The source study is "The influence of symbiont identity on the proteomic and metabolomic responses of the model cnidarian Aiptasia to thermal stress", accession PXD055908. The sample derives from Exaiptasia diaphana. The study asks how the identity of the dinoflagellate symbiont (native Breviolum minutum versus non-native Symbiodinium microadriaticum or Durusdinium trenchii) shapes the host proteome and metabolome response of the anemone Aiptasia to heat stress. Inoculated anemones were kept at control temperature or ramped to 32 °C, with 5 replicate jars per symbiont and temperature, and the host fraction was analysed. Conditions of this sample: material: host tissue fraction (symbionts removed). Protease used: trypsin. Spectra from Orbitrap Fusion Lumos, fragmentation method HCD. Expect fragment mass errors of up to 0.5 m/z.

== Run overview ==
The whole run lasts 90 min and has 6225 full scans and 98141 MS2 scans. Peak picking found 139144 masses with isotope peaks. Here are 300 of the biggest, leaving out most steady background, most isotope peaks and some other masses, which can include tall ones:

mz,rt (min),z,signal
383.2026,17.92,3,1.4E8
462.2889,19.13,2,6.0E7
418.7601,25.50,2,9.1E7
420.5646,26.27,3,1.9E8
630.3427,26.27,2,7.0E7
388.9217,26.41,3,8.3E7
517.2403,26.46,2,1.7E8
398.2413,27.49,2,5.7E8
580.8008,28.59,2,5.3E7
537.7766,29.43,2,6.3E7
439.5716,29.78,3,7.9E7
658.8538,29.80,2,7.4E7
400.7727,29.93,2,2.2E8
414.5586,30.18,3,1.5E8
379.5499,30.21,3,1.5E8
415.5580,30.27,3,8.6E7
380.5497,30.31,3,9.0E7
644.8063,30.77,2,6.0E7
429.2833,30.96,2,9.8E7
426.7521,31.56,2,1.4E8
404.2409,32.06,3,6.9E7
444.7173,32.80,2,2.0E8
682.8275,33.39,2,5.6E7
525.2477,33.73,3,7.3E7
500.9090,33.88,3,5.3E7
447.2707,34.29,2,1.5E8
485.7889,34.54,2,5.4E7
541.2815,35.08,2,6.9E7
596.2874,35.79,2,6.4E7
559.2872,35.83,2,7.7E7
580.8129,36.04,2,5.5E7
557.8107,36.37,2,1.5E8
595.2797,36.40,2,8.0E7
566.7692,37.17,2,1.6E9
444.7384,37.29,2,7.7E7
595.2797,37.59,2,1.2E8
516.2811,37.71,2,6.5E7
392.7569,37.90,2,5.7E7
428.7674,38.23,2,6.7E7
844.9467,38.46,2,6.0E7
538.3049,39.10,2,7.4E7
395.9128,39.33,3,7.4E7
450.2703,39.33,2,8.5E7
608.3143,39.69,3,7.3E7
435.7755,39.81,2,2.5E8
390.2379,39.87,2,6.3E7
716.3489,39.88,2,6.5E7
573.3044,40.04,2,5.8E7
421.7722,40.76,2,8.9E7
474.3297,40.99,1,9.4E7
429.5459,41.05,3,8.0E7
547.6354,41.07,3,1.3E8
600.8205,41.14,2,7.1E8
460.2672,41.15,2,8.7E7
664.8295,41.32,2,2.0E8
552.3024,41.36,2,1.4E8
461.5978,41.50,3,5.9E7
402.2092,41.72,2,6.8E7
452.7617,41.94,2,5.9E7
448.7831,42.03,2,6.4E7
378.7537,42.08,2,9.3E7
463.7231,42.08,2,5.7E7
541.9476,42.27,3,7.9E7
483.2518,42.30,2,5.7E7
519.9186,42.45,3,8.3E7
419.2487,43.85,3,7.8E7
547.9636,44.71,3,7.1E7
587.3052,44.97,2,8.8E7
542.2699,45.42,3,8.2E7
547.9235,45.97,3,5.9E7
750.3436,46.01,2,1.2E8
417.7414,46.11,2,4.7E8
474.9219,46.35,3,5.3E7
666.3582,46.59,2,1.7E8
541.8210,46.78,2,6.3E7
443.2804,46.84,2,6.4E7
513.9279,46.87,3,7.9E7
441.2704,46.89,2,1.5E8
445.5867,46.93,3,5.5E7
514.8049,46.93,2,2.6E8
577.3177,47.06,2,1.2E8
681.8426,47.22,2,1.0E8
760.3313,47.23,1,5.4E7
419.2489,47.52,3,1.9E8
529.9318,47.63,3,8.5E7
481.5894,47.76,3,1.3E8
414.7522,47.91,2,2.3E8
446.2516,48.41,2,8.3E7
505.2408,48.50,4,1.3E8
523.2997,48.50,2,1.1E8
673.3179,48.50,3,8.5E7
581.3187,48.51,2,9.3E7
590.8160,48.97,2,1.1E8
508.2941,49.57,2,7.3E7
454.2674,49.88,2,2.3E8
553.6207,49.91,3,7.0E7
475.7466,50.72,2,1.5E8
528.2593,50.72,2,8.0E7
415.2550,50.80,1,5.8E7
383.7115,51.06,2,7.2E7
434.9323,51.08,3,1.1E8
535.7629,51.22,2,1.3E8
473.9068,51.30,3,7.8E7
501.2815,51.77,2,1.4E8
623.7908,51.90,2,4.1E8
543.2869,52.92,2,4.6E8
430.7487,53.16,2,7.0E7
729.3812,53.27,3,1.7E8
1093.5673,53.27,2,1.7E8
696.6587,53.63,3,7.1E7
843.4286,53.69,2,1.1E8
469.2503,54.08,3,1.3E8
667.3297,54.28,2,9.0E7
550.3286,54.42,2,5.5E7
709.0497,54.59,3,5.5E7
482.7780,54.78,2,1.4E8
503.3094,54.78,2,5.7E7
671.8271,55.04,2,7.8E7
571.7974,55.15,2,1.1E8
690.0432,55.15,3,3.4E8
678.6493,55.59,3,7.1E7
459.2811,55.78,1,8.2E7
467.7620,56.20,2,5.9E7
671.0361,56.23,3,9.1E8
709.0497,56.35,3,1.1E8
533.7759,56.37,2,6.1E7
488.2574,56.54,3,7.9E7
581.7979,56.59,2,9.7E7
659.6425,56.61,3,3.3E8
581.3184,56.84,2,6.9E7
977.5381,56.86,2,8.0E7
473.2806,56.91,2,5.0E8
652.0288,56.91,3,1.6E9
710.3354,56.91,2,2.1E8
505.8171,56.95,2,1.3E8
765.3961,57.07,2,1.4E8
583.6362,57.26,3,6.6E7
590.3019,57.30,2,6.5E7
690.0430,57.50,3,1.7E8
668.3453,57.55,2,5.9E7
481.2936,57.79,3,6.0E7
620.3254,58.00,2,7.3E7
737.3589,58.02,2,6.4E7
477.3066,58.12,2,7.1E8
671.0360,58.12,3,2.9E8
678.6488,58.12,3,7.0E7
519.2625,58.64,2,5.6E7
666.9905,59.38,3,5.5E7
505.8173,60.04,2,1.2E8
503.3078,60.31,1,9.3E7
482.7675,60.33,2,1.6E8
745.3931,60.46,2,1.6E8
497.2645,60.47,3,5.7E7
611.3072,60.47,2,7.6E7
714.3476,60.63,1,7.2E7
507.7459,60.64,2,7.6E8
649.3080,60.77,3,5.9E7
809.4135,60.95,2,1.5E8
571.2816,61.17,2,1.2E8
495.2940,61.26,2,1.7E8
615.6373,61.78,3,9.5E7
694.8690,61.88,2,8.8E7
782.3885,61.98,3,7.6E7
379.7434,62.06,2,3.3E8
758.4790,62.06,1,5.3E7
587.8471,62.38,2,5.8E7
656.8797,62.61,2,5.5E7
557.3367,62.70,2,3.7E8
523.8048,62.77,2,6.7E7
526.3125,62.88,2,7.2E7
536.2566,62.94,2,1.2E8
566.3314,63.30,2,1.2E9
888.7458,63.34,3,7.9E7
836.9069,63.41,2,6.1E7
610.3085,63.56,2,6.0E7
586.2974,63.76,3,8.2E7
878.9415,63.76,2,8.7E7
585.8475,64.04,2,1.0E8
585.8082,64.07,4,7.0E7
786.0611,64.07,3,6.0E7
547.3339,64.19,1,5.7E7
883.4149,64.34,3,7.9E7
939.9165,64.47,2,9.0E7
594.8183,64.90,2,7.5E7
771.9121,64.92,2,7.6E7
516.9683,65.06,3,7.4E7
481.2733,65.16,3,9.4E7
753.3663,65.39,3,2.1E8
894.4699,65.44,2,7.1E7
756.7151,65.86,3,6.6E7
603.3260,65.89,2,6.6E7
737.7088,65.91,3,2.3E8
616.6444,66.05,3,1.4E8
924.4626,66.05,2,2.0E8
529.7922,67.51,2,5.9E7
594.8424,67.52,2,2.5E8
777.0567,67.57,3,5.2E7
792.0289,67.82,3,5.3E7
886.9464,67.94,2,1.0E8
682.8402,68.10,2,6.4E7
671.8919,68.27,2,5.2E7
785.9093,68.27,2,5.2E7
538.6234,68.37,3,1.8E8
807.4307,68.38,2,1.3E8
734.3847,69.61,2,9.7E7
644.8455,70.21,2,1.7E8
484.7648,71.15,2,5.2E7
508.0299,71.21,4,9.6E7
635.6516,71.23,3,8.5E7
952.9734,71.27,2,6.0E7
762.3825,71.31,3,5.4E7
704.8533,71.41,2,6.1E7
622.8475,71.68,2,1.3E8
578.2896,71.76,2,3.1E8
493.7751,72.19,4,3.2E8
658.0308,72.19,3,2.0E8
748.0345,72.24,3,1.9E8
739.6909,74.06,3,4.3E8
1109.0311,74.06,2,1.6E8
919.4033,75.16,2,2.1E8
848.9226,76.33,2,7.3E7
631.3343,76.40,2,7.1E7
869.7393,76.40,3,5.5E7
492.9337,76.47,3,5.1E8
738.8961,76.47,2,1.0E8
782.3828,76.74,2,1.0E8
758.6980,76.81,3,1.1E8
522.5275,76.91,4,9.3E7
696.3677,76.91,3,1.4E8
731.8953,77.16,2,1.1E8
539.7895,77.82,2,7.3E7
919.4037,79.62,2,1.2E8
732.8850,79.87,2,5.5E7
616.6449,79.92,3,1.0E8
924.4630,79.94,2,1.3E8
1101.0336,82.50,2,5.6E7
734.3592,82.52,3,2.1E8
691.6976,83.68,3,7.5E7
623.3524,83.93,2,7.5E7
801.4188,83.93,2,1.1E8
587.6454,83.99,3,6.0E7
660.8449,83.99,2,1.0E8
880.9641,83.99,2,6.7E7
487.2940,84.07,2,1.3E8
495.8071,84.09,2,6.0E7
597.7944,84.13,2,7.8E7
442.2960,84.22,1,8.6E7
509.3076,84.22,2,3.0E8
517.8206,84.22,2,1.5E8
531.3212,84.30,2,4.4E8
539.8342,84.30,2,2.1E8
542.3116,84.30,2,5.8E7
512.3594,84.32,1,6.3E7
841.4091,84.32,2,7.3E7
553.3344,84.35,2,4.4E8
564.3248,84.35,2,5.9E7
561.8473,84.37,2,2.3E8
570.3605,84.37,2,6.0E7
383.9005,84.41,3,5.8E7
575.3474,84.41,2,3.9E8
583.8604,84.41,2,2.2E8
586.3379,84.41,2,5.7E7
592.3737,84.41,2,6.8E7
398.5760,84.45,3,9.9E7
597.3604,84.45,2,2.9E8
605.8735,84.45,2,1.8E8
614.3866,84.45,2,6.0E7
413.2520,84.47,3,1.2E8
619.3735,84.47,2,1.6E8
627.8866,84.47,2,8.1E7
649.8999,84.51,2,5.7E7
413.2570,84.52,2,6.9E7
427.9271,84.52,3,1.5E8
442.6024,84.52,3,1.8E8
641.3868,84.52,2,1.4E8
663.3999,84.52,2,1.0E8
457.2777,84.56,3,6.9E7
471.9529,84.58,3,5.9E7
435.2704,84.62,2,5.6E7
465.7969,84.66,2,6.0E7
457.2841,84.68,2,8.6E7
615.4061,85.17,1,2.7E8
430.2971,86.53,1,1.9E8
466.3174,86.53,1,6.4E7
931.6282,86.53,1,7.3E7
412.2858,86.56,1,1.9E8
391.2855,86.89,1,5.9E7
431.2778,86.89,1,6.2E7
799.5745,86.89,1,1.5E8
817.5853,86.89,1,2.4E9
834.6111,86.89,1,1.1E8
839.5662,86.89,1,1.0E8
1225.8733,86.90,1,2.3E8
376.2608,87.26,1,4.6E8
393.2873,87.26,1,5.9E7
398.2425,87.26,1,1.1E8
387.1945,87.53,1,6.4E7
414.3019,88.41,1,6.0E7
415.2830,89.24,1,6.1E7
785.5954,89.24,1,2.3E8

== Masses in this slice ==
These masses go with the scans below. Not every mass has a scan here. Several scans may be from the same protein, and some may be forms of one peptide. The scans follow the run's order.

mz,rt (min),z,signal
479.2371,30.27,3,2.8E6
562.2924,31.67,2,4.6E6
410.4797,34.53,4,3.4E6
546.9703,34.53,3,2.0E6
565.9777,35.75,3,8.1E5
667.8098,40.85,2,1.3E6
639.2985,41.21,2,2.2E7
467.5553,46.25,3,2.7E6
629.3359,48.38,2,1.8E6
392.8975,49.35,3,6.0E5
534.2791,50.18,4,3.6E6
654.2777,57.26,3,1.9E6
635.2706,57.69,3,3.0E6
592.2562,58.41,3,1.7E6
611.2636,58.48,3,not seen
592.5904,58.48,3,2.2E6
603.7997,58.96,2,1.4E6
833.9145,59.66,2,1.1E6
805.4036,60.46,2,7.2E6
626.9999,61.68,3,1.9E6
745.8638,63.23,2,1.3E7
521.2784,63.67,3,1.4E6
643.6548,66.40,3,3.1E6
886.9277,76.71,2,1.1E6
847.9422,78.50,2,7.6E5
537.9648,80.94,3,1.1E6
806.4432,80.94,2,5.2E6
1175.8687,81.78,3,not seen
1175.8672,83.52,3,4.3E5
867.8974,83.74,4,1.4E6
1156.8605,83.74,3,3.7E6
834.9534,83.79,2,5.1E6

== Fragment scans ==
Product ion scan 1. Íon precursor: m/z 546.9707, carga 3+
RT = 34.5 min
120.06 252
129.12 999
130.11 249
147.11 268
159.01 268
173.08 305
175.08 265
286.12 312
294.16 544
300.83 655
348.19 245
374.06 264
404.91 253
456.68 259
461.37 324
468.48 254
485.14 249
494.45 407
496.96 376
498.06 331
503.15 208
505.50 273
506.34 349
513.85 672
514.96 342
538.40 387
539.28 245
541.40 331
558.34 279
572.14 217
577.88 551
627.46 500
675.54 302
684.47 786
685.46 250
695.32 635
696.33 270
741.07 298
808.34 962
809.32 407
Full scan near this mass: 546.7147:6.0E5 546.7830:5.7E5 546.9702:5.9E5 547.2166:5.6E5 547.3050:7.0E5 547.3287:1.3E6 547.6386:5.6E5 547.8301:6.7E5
Top hit: SAINVKPLTDDRGPR (0.99)
Annotated peaks: y1 (175.08); y5++ (300.83); y9++ (513.85); y11++ (627.46); y13++ (741.07); y13+++ (494.45); b2 (159.01); b5 or y4 (485.14); y10++ or b11++ (577.88); y12++ or b13++ (684.47)

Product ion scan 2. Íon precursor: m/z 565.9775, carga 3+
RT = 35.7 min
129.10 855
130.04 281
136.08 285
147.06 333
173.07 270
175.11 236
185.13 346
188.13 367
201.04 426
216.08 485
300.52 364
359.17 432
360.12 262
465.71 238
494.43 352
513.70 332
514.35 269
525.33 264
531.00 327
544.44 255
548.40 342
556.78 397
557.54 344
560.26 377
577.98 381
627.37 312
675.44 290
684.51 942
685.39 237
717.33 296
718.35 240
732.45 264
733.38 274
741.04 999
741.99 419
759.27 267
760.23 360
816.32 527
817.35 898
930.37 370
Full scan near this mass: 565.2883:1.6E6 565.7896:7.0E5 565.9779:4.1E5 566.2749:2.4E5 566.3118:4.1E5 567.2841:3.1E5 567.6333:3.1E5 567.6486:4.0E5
Compared with scan 1, this peptide measures about 57.02 Da heavier. Recurring here: scan 1's y1, y9++, y11++, y13++ and y13+++. Shifted by that mass: that scan's b2 to 216.08.
Top hit: (cam)-SAINVKPLTDDRGPR (0.50)
Annotated peaks: y1 (175.11); y7 (816.32); y8++ (465.71); y9++ (513.70); y10++ (577.98); y11++ (627.37); y13++ (741.04); y13+++ (494.43); b2 (216.08); b5-NH3 (525.33); a2 (188.13); b12-H2O++ or y12-H2O++ (675.44); y12++ or b12++ (684.51); parent-H2O+++ (560.26)

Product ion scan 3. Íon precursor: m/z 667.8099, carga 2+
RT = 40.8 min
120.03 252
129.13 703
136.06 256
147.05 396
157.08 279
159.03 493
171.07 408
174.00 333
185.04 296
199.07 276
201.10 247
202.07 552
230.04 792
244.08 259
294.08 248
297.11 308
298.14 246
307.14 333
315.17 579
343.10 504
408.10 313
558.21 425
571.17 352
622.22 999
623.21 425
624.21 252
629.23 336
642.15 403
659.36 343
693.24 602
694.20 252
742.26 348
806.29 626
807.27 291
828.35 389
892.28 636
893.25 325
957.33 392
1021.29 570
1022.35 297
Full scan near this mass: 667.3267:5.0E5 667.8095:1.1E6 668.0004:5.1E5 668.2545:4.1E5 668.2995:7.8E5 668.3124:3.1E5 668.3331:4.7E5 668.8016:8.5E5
Top hit: DNLE(cam)LAPAM(ox)C(cam)K (0.90)
Annotated peaks: y1 (147.05); y2 (307.14); y5 (622.22); y6 (693.24); y7 (806.29); b2 (230.04); b3 (343.10); b5 (642.15); y1-H2O (129.13); a2 (202.07); a3 (315.17); y5 isotope (623.21); y6 isotope (694.20); y7 isotope (807.27)

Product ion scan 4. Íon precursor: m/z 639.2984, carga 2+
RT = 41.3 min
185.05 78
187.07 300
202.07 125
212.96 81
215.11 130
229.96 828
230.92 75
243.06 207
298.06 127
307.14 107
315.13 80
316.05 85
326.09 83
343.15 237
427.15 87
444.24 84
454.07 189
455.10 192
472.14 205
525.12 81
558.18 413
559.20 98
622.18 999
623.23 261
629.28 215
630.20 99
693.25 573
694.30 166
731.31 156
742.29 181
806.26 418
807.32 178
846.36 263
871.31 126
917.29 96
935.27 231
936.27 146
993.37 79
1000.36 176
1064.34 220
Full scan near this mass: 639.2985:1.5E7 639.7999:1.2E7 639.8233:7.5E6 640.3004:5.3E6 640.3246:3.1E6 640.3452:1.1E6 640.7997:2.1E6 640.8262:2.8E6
Against scan 3, this peptide measures about 57.02 Da lighter. The peaks in common include that scan's b2, b3, y2, y5, y6 and y7.
Top hit: DNLELAPAM(ox)C(cam)K (0.99)
Annotated peaks: y2 (307.14); y4 (525.12); y5 (622.18); y6 (693.25); y7 (806.26); y8 (935.27); b2 (229.96); b3 (343.15); b4 (472.14); y8-H2O (917.29); b2-NH3 (212.96); b3-NH3 (326.09); b4-NH3 (455.10); a2 (202.07); a3 (315.13); y3 or b4-H2O (454.07); y5 isotope (623.23); y6 isotope (694.30); y8 isotope (936.27)

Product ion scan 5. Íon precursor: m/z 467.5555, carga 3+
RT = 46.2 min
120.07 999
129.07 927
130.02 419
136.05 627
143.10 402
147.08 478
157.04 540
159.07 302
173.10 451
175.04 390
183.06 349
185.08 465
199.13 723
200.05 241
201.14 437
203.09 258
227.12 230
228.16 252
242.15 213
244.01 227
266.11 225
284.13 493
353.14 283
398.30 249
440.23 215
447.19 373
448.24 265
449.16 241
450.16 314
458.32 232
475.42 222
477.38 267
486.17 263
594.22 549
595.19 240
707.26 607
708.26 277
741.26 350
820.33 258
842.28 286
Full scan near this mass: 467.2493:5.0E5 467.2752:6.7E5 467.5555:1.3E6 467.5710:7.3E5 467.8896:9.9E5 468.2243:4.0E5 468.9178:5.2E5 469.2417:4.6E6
Top hit: LNSDETFFYHK (0.99)
Annotated peaks: y1 (147.08); y2 (284.13); y3 (447.19); y4 (594.22); y5 (741.26); y6 (842.28); y7++ (486.17); b2 (228.16); y1-H2O (129.07); y2-H2O (266.11); y7-H2O++ or b8++ (477.38); Imm-F (120.07); Imm-Y (136.05); y4 isotope (595.19)

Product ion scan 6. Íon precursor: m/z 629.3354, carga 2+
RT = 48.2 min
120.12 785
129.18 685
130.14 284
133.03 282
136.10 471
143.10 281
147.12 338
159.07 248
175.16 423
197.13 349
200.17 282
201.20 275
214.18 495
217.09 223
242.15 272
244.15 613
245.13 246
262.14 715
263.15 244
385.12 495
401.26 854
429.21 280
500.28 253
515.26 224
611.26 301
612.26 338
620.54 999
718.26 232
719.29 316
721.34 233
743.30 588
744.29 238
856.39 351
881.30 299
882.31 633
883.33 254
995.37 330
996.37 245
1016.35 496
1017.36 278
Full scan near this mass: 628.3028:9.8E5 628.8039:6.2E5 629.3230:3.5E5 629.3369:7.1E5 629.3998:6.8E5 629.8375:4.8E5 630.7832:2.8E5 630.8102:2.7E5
Top hit: QLC(cam)LSNINAPK (0.99)
Annotated peaks: y1 (147.12); y2 (244.15); y4 (429.21); y7 (743.30); y8 (856.39); y9 (1016.35); b2 (242.15); b4 (515.26); b3-NH3 (385.12); a2 (214.18); parent-H2O++ (620.54); y7 isotope (744.29); y9 isotope (1017.36)

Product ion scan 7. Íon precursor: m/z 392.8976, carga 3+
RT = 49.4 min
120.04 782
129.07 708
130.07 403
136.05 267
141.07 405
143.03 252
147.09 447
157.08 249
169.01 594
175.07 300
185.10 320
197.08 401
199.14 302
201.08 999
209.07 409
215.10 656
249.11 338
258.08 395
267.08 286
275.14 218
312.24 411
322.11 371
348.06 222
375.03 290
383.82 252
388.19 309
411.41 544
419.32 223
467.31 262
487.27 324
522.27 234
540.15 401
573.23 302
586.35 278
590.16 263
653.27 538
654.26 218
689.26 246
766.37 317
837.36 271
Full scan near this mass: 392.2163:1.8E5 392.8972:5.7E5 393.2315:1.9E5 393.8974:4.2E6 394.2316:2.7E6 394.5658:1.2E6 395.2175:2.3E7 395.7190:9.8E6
Top hit: EIPAIIEHVR (0.99)
Annotated peaks: y1 (175.07); y4 (540.15); y5 (653.27); y7 (837.36); y7++ (419.32); y1-H2O (157.08); y4-H2O (522.27); b3-H2O (322.11); a2 (215.10); y8+++ or a3 (312.24); y6++ or b7++ (383.82); y6 or b7 (766.37); y5 isotope (654.26)

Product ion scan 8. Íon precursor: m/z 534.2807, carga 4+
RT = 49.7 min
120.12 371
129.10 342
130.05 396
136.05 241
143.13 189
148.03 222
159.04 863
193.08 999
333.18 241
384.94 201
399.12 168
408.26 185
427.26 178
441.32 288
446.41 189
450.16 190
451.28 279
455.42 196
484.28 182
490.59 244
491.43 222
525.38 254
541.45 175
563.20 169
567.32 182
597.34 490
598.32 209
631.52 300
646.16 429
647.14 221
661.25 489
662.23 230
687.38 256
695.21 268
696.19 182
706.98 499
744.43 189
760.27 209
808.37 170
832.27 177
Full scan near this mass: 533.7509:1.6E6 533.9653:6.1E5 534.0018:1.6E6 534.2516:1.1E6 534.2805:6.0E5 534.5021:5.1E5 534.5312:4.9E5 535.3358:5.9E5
Top hit: LKELIFQETAHYPSSGASR (0.90)
Annotated peaks: y3 (333.18); y7 (661.25); y11++ (567.32); b4 (484.28); b5 (597.34); b6 (744.43); y12++ or y17+++ (631.52); Imm-F (120.12); Imm-Y (136.05); b5 isotope (598.32); y7 isotope (662.23)

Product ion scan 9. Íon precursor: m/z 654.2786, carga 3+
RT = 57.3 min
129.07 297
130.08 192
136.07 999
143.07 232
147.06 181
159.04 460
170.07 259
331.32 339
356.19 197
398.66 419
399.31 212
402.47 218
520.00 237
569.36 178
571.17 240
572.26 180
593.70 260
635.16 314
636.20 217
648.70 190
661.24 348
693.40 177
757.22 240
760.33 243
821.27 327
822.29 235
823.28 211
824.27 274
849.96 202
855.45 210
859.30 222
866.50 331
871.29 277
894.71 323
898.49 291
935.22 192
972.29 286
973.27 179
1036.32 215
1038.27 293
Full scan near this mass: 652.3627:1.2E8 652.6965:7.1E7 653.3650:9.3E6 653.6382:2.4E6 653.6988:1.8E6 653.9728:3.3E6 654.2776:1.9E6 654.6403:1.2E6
Top hit: WEM(ox)LYAIGC(cam)C(cam)YH(cam)RE (0.30) / WEM(ox)LYAIGC(cam)C(cam)YHRE(cam) (0.10)
Annotated peaks for the leading candidate: y4 (661.24); y4++ (331.32); y5 (821.27); y7 (1038.27); y7++ (520.00); y10++ (693.40); b9++ (571.17); b13-H2O++ (898.49); Imm-Y (136.07); Imm-W (159.04)

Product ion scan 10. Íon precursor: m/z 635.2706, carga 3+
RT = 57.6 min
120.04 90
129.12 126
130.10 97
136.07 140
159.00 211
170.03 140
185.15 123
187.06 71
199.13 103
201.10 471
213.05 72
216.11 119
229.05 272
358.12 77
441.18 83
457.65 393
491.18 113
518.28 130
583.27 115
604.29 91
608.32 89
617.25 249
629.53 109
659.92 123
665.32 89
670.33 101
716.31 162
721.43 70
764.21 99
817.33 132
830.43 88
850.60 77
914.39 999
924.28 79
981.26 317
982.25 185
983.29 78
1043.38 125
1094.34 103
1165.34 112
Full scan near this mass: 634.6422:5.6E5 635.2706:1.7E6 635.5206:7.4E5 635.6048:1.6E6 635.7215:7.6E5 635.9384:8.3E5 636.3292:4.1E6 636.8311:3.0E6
Top hit: WEM(ox)LYAIGC(cam)C(cam)YHRE (0.99)
Annotated peaks: y3 (441.18); y4 (604.29); y5 (764.21); y6 (924.28); y7 (981.26); y8 (1094.34); y9 (1165.34); y9++ (583.27); y11++ (721.43); y7++ or b8++ (491.18); parent-H2O+++ (629.53); Imm-Y (136.07); Imm-W (159.00); y7 isotope (982.25)

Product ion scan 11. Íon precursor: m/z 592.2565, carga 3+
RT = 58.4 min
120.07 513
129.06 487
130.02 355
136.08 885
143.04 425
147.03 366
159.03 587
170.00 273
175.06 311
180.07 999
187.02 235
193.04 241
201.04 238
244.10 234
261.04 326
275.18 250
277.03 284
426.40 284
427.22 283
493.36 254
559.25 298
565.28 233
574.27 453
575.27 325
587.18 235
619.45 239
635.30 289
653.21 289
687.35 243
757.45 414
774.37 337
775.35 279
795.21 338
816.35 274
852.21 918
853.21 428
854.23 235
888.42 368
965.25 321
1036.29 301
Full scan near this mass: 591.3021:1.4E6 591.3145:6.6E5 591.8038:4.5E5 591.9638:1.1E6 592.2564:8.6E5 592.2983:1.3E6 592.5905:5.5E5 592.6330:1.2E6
Compared with scan 10, this peptide measures about 129.04 Da lighter. Moved by the same mass: scan 10's y5 to 635.30 (y4 here), y6 to 795.21 (y5 here), y7 to 852.21 (y6 here), y8 to 965.25 (y7 here), y9 to 1036.29 (y8 here).
Top hit: WEM(ox)LYAIGC(cam)C(cam)YHR (0.99)
Annotated peaks: y1 (175.06); y4 (635.30); y5 (795.21); y6 (852.21); y6++ (426.40); y7 (965.25); y8 (1036.29); Imm-Y (136.08); Imm-W (159.03); y6 isotope (853.21)

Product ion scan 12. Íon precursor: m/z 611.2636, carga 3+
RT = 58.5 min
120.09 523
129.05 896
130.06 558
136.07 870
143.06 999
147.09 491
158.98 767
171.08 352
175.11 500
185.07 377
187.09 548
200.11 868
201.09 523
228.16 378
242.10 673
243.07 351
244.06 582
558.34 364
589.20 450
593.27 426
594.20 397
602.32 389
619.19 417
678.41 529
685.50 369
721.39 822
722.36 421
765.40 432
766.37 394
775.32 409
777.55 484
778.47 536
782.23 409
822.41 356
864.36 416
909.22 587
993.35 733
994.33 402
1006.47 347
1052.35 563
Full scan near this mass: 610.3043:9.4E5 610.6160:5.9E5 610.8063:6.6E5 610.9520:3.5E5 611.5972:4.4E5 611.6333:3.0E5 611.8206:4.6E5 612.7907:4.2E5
Top hit: unidentified

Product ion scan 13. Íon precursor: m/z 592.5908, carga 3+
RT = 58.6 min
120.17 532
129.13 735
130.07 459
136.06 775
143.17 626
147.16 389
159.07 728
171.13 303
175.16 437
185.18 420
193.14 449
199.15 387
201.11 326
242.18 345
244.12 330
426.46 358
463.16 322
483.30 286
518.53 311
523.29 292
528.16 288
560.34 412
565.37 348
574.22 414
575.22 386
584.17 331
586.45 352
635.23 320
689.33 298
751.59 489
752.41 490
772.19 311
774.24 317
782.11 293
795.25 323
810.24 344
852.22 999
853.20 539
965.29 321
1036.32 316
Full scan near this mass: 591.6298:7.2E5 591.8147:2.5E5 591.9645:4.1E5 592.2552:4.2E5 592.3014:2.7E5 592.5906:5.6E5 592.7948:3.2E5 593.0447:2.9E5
Top hit: WEM(ox)LYAIGC(cam)C(cam)YHR as its M+1 isotope (0.98)
Annotated peaks: y1 (175.16); y4 (635.23); y5 (795.25); y6 (852.22); y6++ (426.46); y7 (965.29); y7++ (483.30); y8 (1036.32); y8++ (518.53); b3 (463.16); b6 (810.24); parent-H2O+++ (586.45); Imm-Y (136.06); Imm-W (159.07); y6 isotope (853.20)

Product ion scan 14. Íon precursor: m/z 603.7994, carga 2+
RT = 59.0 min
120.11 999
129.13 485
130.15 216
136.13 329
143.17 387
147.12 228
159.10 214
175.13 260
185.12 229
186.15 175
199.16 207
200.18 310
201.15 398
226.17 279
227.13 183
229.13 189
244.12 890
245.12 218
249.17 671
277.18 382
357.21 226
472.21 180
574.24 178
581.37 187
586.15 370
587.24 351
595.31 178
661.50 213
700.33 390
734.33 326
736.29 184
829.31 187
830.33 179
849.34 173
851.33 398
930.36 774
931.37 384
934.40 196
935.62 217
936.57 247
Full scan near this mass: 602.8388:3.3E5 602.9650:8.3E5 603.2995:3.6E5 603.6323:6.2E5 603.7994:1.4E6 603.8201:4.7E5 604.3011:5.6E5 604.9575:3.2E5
Top hit: FETELDDLPK (0.99)
Annotated peaks: y1 (147.12); y2 (244.12); y3 (357.21); y4 (472.21); y5 (587.24); y6 (700.33); y7 (829.31); y8 (930.36); b2 (277.18); y1-H2O (129.13); y2-H2O (226.17); a2 (249.17); y8 isotope (931.37)

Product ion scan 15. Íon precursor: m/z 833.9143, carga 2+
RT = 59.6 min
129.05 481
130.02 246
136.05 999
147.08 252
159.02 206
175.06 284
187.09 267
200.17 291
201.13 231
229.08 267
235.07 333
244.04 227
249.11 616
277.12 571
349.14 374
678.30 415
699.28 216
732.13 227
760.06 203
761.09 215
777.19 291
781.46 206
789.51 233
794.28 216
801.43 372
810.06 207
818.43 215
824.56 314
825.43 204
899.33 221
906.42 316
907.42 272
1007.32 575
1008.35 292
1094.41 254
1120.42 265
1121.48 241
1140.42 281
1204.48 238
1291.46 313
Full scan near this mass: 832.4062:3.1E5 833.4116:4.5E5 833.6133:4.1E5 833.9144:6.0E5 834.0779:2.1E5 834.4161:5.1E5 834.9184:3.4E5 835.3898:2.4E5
Top hit: IYVGNLTEVTDEE(cam)K (0.25) / IYVGNLTEVTDE(cam)EK (0.25) / IYVGNLTEVTD(cam)EEK (0.25)
Annotated peaks for the leading candidate: y1 (147.08); y5 (678.30); y6 (777.19); y7 (906.42); y8 (1007.32); y9 (1120.42); y11 (1291.46); b2 (277.12); y1-H2O (129.05); a2 (249.11); parent-H2O++ (824.56); Imm-Y (136.05); y8 isotope (1008.35)

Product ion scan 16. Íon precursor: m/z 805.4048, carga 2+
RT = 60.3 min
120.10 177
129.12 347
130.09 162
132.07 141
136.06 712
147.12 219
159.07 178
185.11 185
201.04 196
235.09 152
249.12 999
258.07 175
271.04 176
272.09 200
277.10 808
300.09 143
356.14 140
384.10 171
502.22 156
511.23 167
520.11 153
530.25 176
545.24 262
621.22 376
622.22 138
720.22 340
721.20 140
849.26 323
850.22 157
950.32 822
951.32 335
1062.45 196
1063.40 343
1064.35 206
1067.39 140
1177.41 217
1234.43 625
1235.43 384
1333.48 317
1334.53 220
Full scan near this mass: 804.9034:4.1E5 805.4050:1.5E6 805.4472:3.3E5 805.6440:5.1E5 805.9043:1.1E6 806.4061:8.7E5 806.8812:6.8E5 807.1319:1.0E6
Top hit: IYVGNLTEVTDEEK (0.99)
Annotated peaks: y1 (147.12); y4 (520.11); y5 (621.22); y6 (720.22); y7 (849.26); y8 (950.32); y9 (1063.40); y10 (1177.41); y11 (1234.43); y12 (1333.48); b2 (277.10); y1-H2O (129.12); y2-H2O (258.07); b5-NH3 (530.25); a2 (249.12); a10 (1062.45); Imm-Y (136.06); y5 isotope (622.22); y6 isotope (721.20); y7 isotope (850.22); y8 isotope (951.32); y9 isotope (1064.35); y11 isotope (1235.43)

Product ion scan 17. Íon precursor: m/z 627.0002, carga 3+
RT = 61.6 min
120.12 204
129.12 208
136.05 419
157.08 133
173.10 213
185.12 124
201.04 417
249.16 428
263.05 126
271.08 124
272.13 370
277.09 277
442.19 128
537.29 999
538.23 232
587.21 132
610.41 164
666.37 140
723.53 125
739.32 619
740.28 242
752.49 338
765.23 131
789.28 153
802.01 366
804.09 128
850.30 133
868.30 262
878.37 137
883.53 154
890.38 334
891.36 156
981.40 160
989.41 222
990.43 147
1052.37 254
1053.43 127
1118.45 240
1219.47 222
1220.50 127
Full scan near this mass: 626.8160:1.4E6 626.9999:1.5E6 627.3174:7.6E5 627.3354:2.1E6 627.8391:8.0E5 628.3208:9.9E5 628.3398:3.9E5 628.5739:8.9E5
Against scan 16, this peptide measures about 269.18 Da heavier. Shared peaks include scan 16's b2. Moved by the same mass: that scan's y4 to 789.28 (y6 here), y7 to 1118.45 (y9 here), y8 to 1219.47 (y10 here).
Top hit: IYVGNLTEVTDEEKLR (0.99)
Annotated peaks: y6 (789.28); y9 (1118.45); y10 (1219.47); y10++ (610.41); y13++ (752.49); y14++ (802.01); y15++ (883.53); b2 (277.09); y1-H2O (157.08); y2-NH3 (271.08); a2 (249.16); b13-H2O++ or y12++ (723.53); y7 or b8 (890.38); y8 or b9 (989.41); Imm-Y (136.05); y10 isotope (1220.50)

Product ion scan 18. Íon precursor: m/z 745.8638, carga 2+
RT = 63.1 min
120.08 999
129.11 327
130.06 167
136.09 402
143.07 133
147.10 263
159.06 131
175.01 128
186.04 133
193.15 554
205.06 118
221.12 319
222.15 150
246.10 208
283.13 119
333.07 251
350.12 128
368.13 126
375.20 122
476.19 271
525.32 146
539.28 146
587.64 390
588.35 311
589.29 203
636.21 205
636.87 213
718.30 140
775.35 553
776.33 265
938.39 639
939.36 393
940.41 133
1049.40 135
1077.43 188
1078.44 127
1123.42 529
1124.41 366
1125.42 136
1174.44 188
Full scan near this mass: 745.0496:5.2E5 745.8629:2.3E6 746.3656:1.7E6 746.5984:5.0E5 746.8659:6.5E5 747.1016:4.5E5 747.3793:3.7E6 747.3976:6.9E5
Top hit: GYFGQYGEITEVK (0.99)
Annotated peaks: y1 (147.10); y2 (246.10); y3 (375.20); y4 (476.19); y5 (589.29); y6 (718.30); y7 (775.35); y8 (938.39); y10 (1123.42); y11++ (636.21); b2 (221.12); b3 (368.13); y1-H2O (129.11); y9-NH3 (1049.40); b3-H2O (350.12); a2 (193.15); Imm-F (120.08); Imm-Y (136.09); y7 isotope (776.33); y8 isotope (939.36); y10 isotope (1124.41)

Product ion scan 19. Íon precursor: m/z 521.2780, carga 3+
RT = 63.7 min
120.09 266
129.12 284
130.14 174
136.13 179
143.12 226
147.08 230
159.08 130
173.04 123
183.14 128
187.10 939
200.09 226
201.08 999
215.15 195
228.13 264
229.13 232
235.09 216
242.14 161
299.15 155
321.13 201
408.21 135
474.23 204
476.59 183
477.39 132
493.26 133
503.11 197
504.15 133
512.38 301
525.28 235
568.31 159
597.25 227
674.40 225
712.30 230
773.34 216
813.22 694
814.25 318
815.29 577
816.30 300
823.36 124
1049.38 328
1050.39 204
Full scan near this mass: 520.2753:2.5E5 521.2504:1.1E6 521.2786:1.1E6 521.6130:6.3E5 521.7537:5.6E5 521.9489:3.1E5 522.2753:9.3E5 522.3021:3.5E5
Top hit: TLNLAPHPYGGFFK (0.90)
Annotated peaks: y1 (147.08); y7 (815.29); y7++ (408.21); y8++ (476.59); y9 (1049.38); y9++ (525.28); y12++ (674.40); b2 (215.15); a2 (187.10); Imm-F (120.09); Imm-Y (136.13); y7 isotope (816.30); y9 isotope (1050.39)

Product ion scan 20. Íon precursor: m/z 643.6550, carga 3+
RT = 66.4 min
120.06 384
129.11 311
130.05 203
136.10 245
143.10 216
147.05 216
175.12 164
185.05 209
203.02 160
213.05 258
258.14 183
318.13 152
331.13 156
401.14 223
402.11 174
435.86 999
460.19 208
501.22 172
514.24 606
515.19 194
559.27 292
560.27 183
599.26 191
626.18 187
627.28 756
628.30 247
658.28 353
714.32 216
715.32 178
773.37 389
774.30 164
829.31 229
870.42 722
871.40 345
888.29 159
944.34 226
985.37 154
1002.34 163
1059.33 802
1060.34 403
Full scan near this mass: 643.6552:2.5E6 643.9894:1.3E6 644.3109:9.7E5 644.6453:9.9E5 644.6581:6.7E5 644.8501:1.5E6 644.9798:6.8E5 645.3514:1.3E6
Top hit: REDLLSDDDPDVVEALK (0.99)
Annotated peaks: y1 (147.05); y3 (331.13); y4 (460.19); y5 (559.27); y6 (658.28); y7 (773.37); y8 (870.42); y8++ (435.86); y9 (985.37); b3 (401.14); b4 (514.24); b5 (627.28); b6 (714.32); b7 (829.31); b8 (944.34); b9 (1059.33); a1 or y1-H2O (129.11); a5 or y11-H2O++ (599.26); b4 isotope (515.19); b5 isotope (628.30); y7 isotope (774.30); y8 isotope (871.40); b9 isotope (1060.34)

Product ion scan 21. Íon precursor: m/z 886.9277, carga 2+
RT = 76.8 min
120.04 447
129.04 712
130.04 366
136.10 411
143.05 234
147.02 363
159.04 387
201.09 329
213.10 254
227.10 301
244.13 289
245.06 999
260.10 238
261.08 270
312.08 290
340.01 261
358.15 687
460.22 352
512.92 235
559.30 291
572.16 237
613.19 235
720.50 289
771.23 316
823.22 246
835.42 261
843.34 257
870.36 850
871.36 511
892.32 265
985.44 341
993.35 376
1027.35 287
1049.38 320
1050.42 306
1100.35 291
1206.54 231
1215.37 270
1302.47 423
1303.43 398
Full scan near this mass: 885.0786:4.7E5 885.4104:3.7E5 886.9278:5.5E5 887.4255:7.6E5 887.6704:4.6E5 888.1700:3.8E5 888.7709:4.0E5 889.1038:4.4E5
Against scan 20, the neutral mass is about 156.10 Da lighter. The peaks in common include scan 20's y1, y4, y5, y8 and y9. Moved by the same mass: that scan's b3 to 245.06 (b2 here), b4 to 358.15 (b3 here).
Top hit: EDLLSDDDPDVVEALK (0.99)
Annotated peaks: y1 (147.02); y2 (260.10); y4 (460.22); y5 (559.30); y8 (870.36); y9 (985.44); y10 (1100.35); y11 (1215.37); y12 (1302.47); b2 (245.06); b3 (358.15); y1-H2O (129.04); b2-H2O (227.10); b3-H2O (340.01); y8 isotope (871.36); y12 isotope (1303.43)

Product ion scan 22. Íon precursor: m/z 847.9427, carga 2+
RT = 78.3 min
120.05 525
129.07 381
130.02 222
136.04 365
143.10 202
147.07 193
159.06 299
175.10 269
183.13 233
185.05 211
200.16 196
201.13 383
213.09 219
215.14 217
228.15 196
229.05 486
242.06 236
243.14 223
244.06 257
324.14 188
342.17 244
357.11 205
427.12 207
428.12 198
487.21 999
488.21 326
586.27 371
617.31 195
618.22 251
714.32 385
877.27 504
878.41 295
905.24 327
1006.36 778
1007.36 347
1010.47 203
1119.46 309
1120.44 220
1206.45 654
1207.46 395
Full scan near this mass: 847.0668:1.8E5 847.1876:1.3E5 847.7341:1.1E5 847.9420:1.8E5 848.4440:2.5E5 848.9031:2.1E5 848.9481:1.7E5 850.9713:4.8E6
Top hit: EVLFSIEYQVPGTGR (0.99)
Annotated peaks: y1 (175.10); y5 (487.21); y6 (586.27); y7 (714.32); y8 (877.27); y9 (1006.36); y10 (1119.46); y11 (1206.45); b2 (229.05); b3 (342.17); y2-NH3 (215.14); b3-H2O (324.14); a2 (201.13); Imm-F (120.05); Imm-Y (136.04); y5 isotope (488.21); y8 isotope (878.41); y9 isotope (1007.36); y10 isotope (1120.44); y11 isotope (1207.46)

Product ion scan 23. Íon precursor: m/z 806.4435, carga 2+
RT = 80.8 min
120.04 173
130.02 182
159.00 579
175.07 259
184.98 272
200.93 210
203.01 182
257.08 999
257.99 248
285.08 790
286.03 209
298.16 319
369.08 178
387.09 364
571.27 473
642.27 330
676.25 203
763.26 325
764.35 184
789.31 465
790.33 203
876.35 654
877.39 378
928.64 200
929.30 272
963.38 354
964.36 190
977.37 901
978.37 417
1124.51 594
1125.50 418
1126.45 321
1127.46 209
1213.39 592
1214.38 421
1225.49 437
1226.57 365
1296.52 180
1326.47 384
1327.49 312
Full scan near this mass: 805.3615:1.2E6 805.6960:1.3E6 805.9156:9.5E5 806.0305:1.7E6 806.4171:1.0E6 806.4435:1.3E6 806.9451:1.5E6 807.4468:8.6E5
Top hit: TTLATFTSFAPVSIR (0.99)
Annotated peaks: y5 (571.27); y6 (642.27); y7 (789.31); y8 (876.35); y9 (977.37); y10 (1124.51); y11 (1225.49); y12 (1296.52); b2 (203.01); b4 (387.09); b2-H2O (184.98); b4-H2O (369.08); y1 or a2 (175.07); Imm-F (120.04); y7 isotope (790.33); y8 isotope (877.39); y9 isotope (978.37); y10 isotope (1125.50); y11 isotope (1226.57)

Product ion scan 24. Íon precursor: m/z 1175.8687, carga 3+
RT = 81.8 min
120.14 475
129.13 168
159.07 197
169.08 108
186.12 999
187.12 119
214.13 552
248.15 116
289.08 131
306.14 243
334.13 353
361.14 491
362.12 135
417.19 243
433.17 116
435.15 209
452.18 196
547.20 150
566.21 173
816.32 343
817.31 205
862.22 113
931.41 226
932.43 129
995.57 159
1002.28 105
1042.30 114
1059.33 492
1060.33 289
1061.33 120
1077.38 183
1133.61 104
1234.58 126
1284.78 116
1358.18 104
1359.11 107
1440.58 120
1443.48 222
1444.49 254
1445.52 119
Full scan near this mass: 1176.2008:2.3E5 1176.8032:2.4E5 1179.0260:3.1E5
Top hit: NVFE(cam)TYFTSNIYEEC(cam)KPSSIGADSYNGFTK (0.90)
Annotated peaks: y2 (248.15); y4 (452.18); y5 (566.21); y7 (816.32); y9 (1002.28); y14 (1443.48); y18++ (995.57); y19++ (1077.38); y20++ (1133.61); y23++ (1284.78); y24++ (1358.18); b2 (214.13); b3 (361.14); b4 (547.20); y1-H2O (129.13); y4-NH3 (435.15); a2 (186.12); y8 or y17++ (931.41); y10 or b8 (1059.33); Imm-F (120.14); b3 isotope (362.12); y7 isotope (817.31)

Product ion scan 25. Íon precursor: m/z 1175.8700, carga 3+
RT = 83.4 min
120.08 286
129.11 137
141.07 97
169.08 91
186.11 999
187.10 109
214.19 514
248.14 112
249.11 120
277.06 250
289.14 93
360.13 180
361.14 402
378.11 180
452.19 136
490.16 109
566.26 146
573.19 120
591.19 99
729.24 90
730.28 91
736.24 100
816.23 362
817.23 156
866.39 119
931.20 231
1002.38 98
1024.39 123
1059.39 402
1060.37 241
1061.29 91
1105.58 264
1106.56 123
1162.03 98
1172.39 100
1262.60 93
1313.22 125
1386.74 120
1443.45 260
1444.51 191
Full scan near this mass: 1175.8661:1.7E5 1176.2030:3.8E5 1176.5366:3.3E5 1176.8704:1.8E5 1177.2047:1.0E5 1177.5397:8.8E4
Top hit: NVFETYFTSNIYEE(cam)C(cam)KPSSIGADSYNGFTK (0.35) / NVFETYFTSNIYE(cam)EC(cam)KPSSIGADSYNGFTK (0.35)
Annotated peaks for the leading candidate: y2 (248.14); y4 (452.19); y5 (566.26); y6 (729.24); y7 (816.23); y8 (931.20); y10 (1059.39); y11 (1172.39); y14 (1443.45); y16++ (866.39); y18++ (1024.39); y19++ (1105.58); y20++ (1162.03); y23++ (1313.22); y24++ (1386.74); b2 (214.19); b3 (361.14); b4 (490.16); b5 (591.19); y1-H2O (129.11); y3-NH3 (378.11); b5-H2O (573.19); b6-H2O (736.24); a2 (186.11); y9 or b8 (1002.38); y22++ or b21++ (1262.60); Imm-F (120.08); y7 isotope (817.23); y10 isotope (1060.37); y14 isotope (1444.51)

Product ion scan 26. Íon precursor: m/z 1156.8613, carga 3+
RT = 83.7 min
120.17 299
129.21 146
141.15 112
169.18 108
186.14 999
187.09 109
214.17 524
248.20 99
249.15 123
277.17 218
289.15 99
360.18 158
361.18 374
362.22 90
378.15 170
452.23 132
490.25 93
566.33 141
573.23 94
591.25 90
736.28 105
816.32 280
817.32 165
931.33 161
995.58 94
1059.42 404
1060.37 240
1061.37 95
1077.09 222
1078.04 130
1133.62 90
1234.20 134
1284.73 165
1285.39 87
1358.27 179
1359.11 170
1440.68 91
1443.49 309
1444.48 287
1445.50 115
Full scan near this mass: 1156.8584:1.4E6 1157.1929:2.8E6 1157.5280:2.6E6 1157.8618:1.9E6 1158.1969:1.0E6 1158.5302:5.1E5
Compared with scan 24, this peptide measures about 57.02 Da lighter. Recurring here: that scan's y4, y5, y7, y18++, y19++, y20++, y23++ and y24++. Shifted by that mass: that scan's b4 to 490.25.
Top hit: NVFETYFTSNIYEEC(cam)KPSSIGADSYNGFTK (0.99)
Annotated peaks: y2 (248.20); y4 (452.23); y5 (566.33); y7 (816.32); y8 (931.33); y10 (1059.42); y18++ (995.58); y19++ (1077.09); y20++ (1133.62); y23++ (1284.73); y24++ (1358.27); b2 (214.17); b3 (361.18); b4 (490.25); b5 (591.25); y3-NH3 (378.15); b5-H2O (573.23); b6-H2O (736.28); a2 (186.14); y22++ or b21++ (1234.20); y14 or b25-H2O++ (1443.49); Imm-F (120.17); b3 isotope (362.22); y7 isotope (817.32); y10 isotope (1060.37)

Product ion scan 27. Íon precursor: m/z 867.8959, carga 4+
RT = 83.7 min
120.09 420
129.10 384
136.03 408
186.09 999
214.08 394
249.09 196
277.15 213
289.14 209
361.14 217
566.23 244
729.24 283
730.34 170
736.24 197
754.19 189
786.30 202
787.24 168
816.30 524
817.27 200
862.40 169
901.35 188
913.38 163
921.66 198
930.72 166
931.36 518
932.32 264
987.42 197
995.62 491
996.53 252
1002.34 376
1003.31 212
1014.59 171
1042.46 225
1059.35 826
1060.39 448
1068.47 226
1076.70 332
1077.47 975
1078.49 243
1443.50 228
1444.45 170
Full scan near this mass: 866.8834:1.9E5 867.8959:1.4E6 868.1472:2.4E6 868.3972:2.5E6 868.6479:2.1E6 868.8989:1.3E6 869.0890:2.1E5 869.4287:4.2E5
The same neutral mass as scan 26, in a different charge state and at about the same time. Recurring here: scan 26's b2, b3, y5, y7, y8, y10, y18++ and y19++.
Top hit: NVFETYFTSNIYEEC(cam)KPSSIGADSYNGFTK (0.99)
Annotated peaks: y5 (566.23); y6 (729.24); y7 (816.30); y8 (931.36); y10 (1059.35); y14 (1443.50); y15++ (786.30); y17++ (930.72); y18++ (995.62); y19++ (1077.47); b2 (214.08); b3 (361.14); b6 (754.19); b7 (901.35); y1-H2O (129.10); y8-H2O (913.38); y10-NH3 (1042.46); b6-H2O (736.24); a2 (186.09); y9 or b8 (1002.34); y19-NH3++ or y19-H2O++ (1068.47); Imm-F (120.09); Imm-Y (136.03); y6 isotope (730.34); y7 isotope (817.27); y8 isotope (932.32); y10 isotope (1060.39); y14 isotope (1444.45)

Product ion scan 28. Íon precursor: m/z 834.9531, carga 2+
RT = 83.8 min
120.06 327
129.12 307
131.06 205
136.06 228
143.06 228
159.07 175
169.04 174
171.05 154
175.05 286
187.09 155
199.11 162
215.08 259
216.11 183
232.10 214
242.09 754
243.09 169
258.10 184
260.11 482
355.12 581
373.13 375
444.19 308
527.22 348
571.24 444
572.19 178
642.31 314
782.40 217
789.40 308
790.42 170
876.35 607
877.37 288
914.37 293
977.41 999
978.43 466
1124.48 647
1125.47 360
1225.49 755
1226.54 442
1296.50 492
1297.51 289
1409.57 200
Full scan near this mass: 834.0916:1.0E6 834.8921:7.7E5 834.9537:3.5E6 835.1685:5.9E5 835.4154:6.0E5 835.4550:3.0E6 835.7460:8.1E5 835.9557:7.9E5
Compared with scan 23, the neutral mass is about 57.02 Da heavier. The peaks in common include scan 23's y5, y6, y7, y8, y9, y10, y11 and y12. Shifted by that mass: scan 23's b2 to 260.11, b4 to 444.19.
Top hit: (cam)-TTLATFTSFAPVSIR (0.85)
Annotated peaks: y1 (175.05); y5 (571.24); y6 (642.31); y7 (789.40); y8 (876.35); y9 (977.41); y10 (1124.48); y11 (1225.49); y12 (1296.50); y13 (1409.57); b1 (159.07); b2 (260.11); b3 (373.13); b4 (444.19); b2-H2O (242.09); b3-H2O (355.12); b5-H2O (527.22); a1 (131.06); a2 (232.10); Imm-F (120.06); y5 isotope (572.19); y7 isotope (790.42); y8 isotope (877.37); y9 isotope (978.43); y10 isotope (1125.47); y11 isotope (1226.54); y12 isotope (1297.51)

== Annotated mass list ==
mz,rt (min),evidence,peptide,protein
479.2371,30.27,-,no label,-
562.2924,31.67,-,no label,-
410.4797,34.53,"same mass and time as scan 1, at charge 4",SAINVKPLTDDRGPR,DUF985 domain-containing protein (A0A913X709)
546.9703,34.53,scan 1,SAINVKPLTDDRGPR,DUF985 domain-containing protein (A0A913X709)
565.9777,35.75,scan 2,(cam)-SAINVKPLTDDRGPR (uncertain),"DUF985 domain-containing protein (A0A913X709), if the peptide is right"
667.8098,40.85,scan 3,DNLE(cam)LAPAM(ox)C(cam)K,Uncharacterized protein (A0A913YDI8)
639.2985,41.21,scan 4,DNLELAPAM(ox)C(cam)K,Uncharacterized protein (A0A913YDI8)
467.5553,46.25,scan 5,LNSDETFFYHK,DUF985 domain-containing protein (A0A913X709)
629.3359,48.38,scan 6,QLC(cam)LSNINAPK,Staphylococcal nuclease domain-containing protein 1 (A0A913YM38)
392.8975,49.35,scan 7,EIPAIIEHVR,Staphylococcal nuclease domain-containing protein 1 (A0A913YM38)
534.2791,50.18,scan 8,LKELIFQETAHYPSSGASR,Mitogen-activated protein kinase (A0A913XSQ5)
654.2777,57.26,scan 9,WEM(ox)LYAIGC(cam)C(cam)YH(cam)RE (only a guess),"Uncharacterized protein (A0A913YDI8), if the peptide is right"
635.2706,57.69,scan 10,WEM(ox)LYAIGC(cam)C(cam)YHRE,Uncharacterized protein (A0A913YDI8)
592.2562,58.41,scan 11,WEM(ox)LYAIGC(cam)C(cam)YHR,Uncharacterized protein (A0A913YDI8)
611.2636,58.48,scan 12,no label,-
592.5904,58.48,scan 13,WEM(ox)LYAIGC(cam)C(cam)YHR as its M+1 isotope,Uncharacterized protein (A0A913YDI8)
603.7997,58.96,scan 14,FETELDDLPK,Mitogen-activated protein kinase (A0A913XSQ5)
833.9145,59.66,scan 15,IYVGNLTEVTDEE(cam)K (only a guess),"RRM domain-containing protein (A0A913YY17), if the peptide is right"
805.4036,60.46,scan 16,IYVGNLTEVTDEEK,RRM domain-containing protein (A0A913YY17)
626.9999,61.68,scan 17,IYVGNLTEVTDEEKLR,RRM domain-containing protein (A0A913YY17)
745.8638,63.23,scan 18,GYFGQYGEITEVK,RRM domain-containing protein (A0A913YY17)
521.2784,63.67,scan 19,TLNLAPHPYGGFFK,DUF985 domain-containing protein (A0A913X709)
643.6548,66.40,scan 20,REDLLSDDDPDVVEALK,Cytochrome b-c1 complex subunit 7 (A0A913X8W7)
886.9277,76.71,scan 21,EDLLSDDDPDVVEALK,Cytochrome b-c1 complex subunit 7 (A0A913X8W7)
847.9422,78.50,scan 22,EVLFSIEYQVPGTGR,Staphylococcal nuclease domain-containing protein 1 (A0A913YM38)
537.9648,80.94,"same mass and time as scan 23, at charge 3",TTLATFTSFAPVSIR,RRM domain-containing protein (A0A913YY17)
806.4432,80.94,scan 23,TTLATFTSFAPVSIR,RRM domain-containing protein (A0A913YY17)
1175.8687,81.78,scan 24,NVFE(cam)TYFTSNIYEEC(cam)KPSSIGADSYNGFTK,Uncharacterized protein (A0A913YDI8)
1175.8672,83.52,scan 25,NVFETYFTSNIYEE(cam)C(cam)KPSSIGADSYNGFTK (only a guess),"Uncharacterized protein (A0A913YDI8), if the peptide is right"
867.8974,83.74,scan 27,NVFETYFTSNIYEEC(cam)KPSSIGADSYNGFTK,Uncharacterized protein (A0A913YDI8)
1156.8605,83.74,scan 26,NVFETYFTSNIYEEC(cam)KPSSIGADSYNGFTK,Uncharacterized protein (A0A913YDI8)
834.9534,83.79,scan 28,(cam)-TTLATFTSFAPVSIR,RRM domain-containing protein (A0A913YY17)

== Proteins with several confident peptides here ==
- Scans 1, 5 and 19: 3 peptides of DUF985 domain-containing protein (A0A913X709). These scans cover residues 8-21, 26-40 and 61-71 of its 180 residues. Scan 2 may belong here too.
- Scans 3, 4, 10, 11, 13, 24, 26 and 27: 4 peptides of Uncharacterized protein (A0A913YDI8). These scans cover residues 36-46, 52-81 and 97-110 of its 110 residues. Scans 9 and 25 may belong here too.
- Scans 6, 7 and 22: 3 peptides of Staphylococcal nuclease domain-containing protein 1 (A0A913YM38). These scans cover residues 37-47, 83-97 and 186-195 of its 898 residues.
- Scans 8 and 14: 2 peptides of Mitogen-activated protein kinase (A0A913XSQ5). These scans cover residues 328-337 and 340-358 of its 359 residues.
- Scans 16, 17, 18, 23 and 28: 4 peptides of RRM domain-containing protein (A0A913YY17). These scans cover residues 27-55 and 133-147 of its 324 residues. Scan 15 may belong here too.
- Scans 20 and 21: 2 peptides of Cytochrome b-c1 complex subunit 7 (A0A913X8W7). These scans cover residues 39-55 of its 117 residues.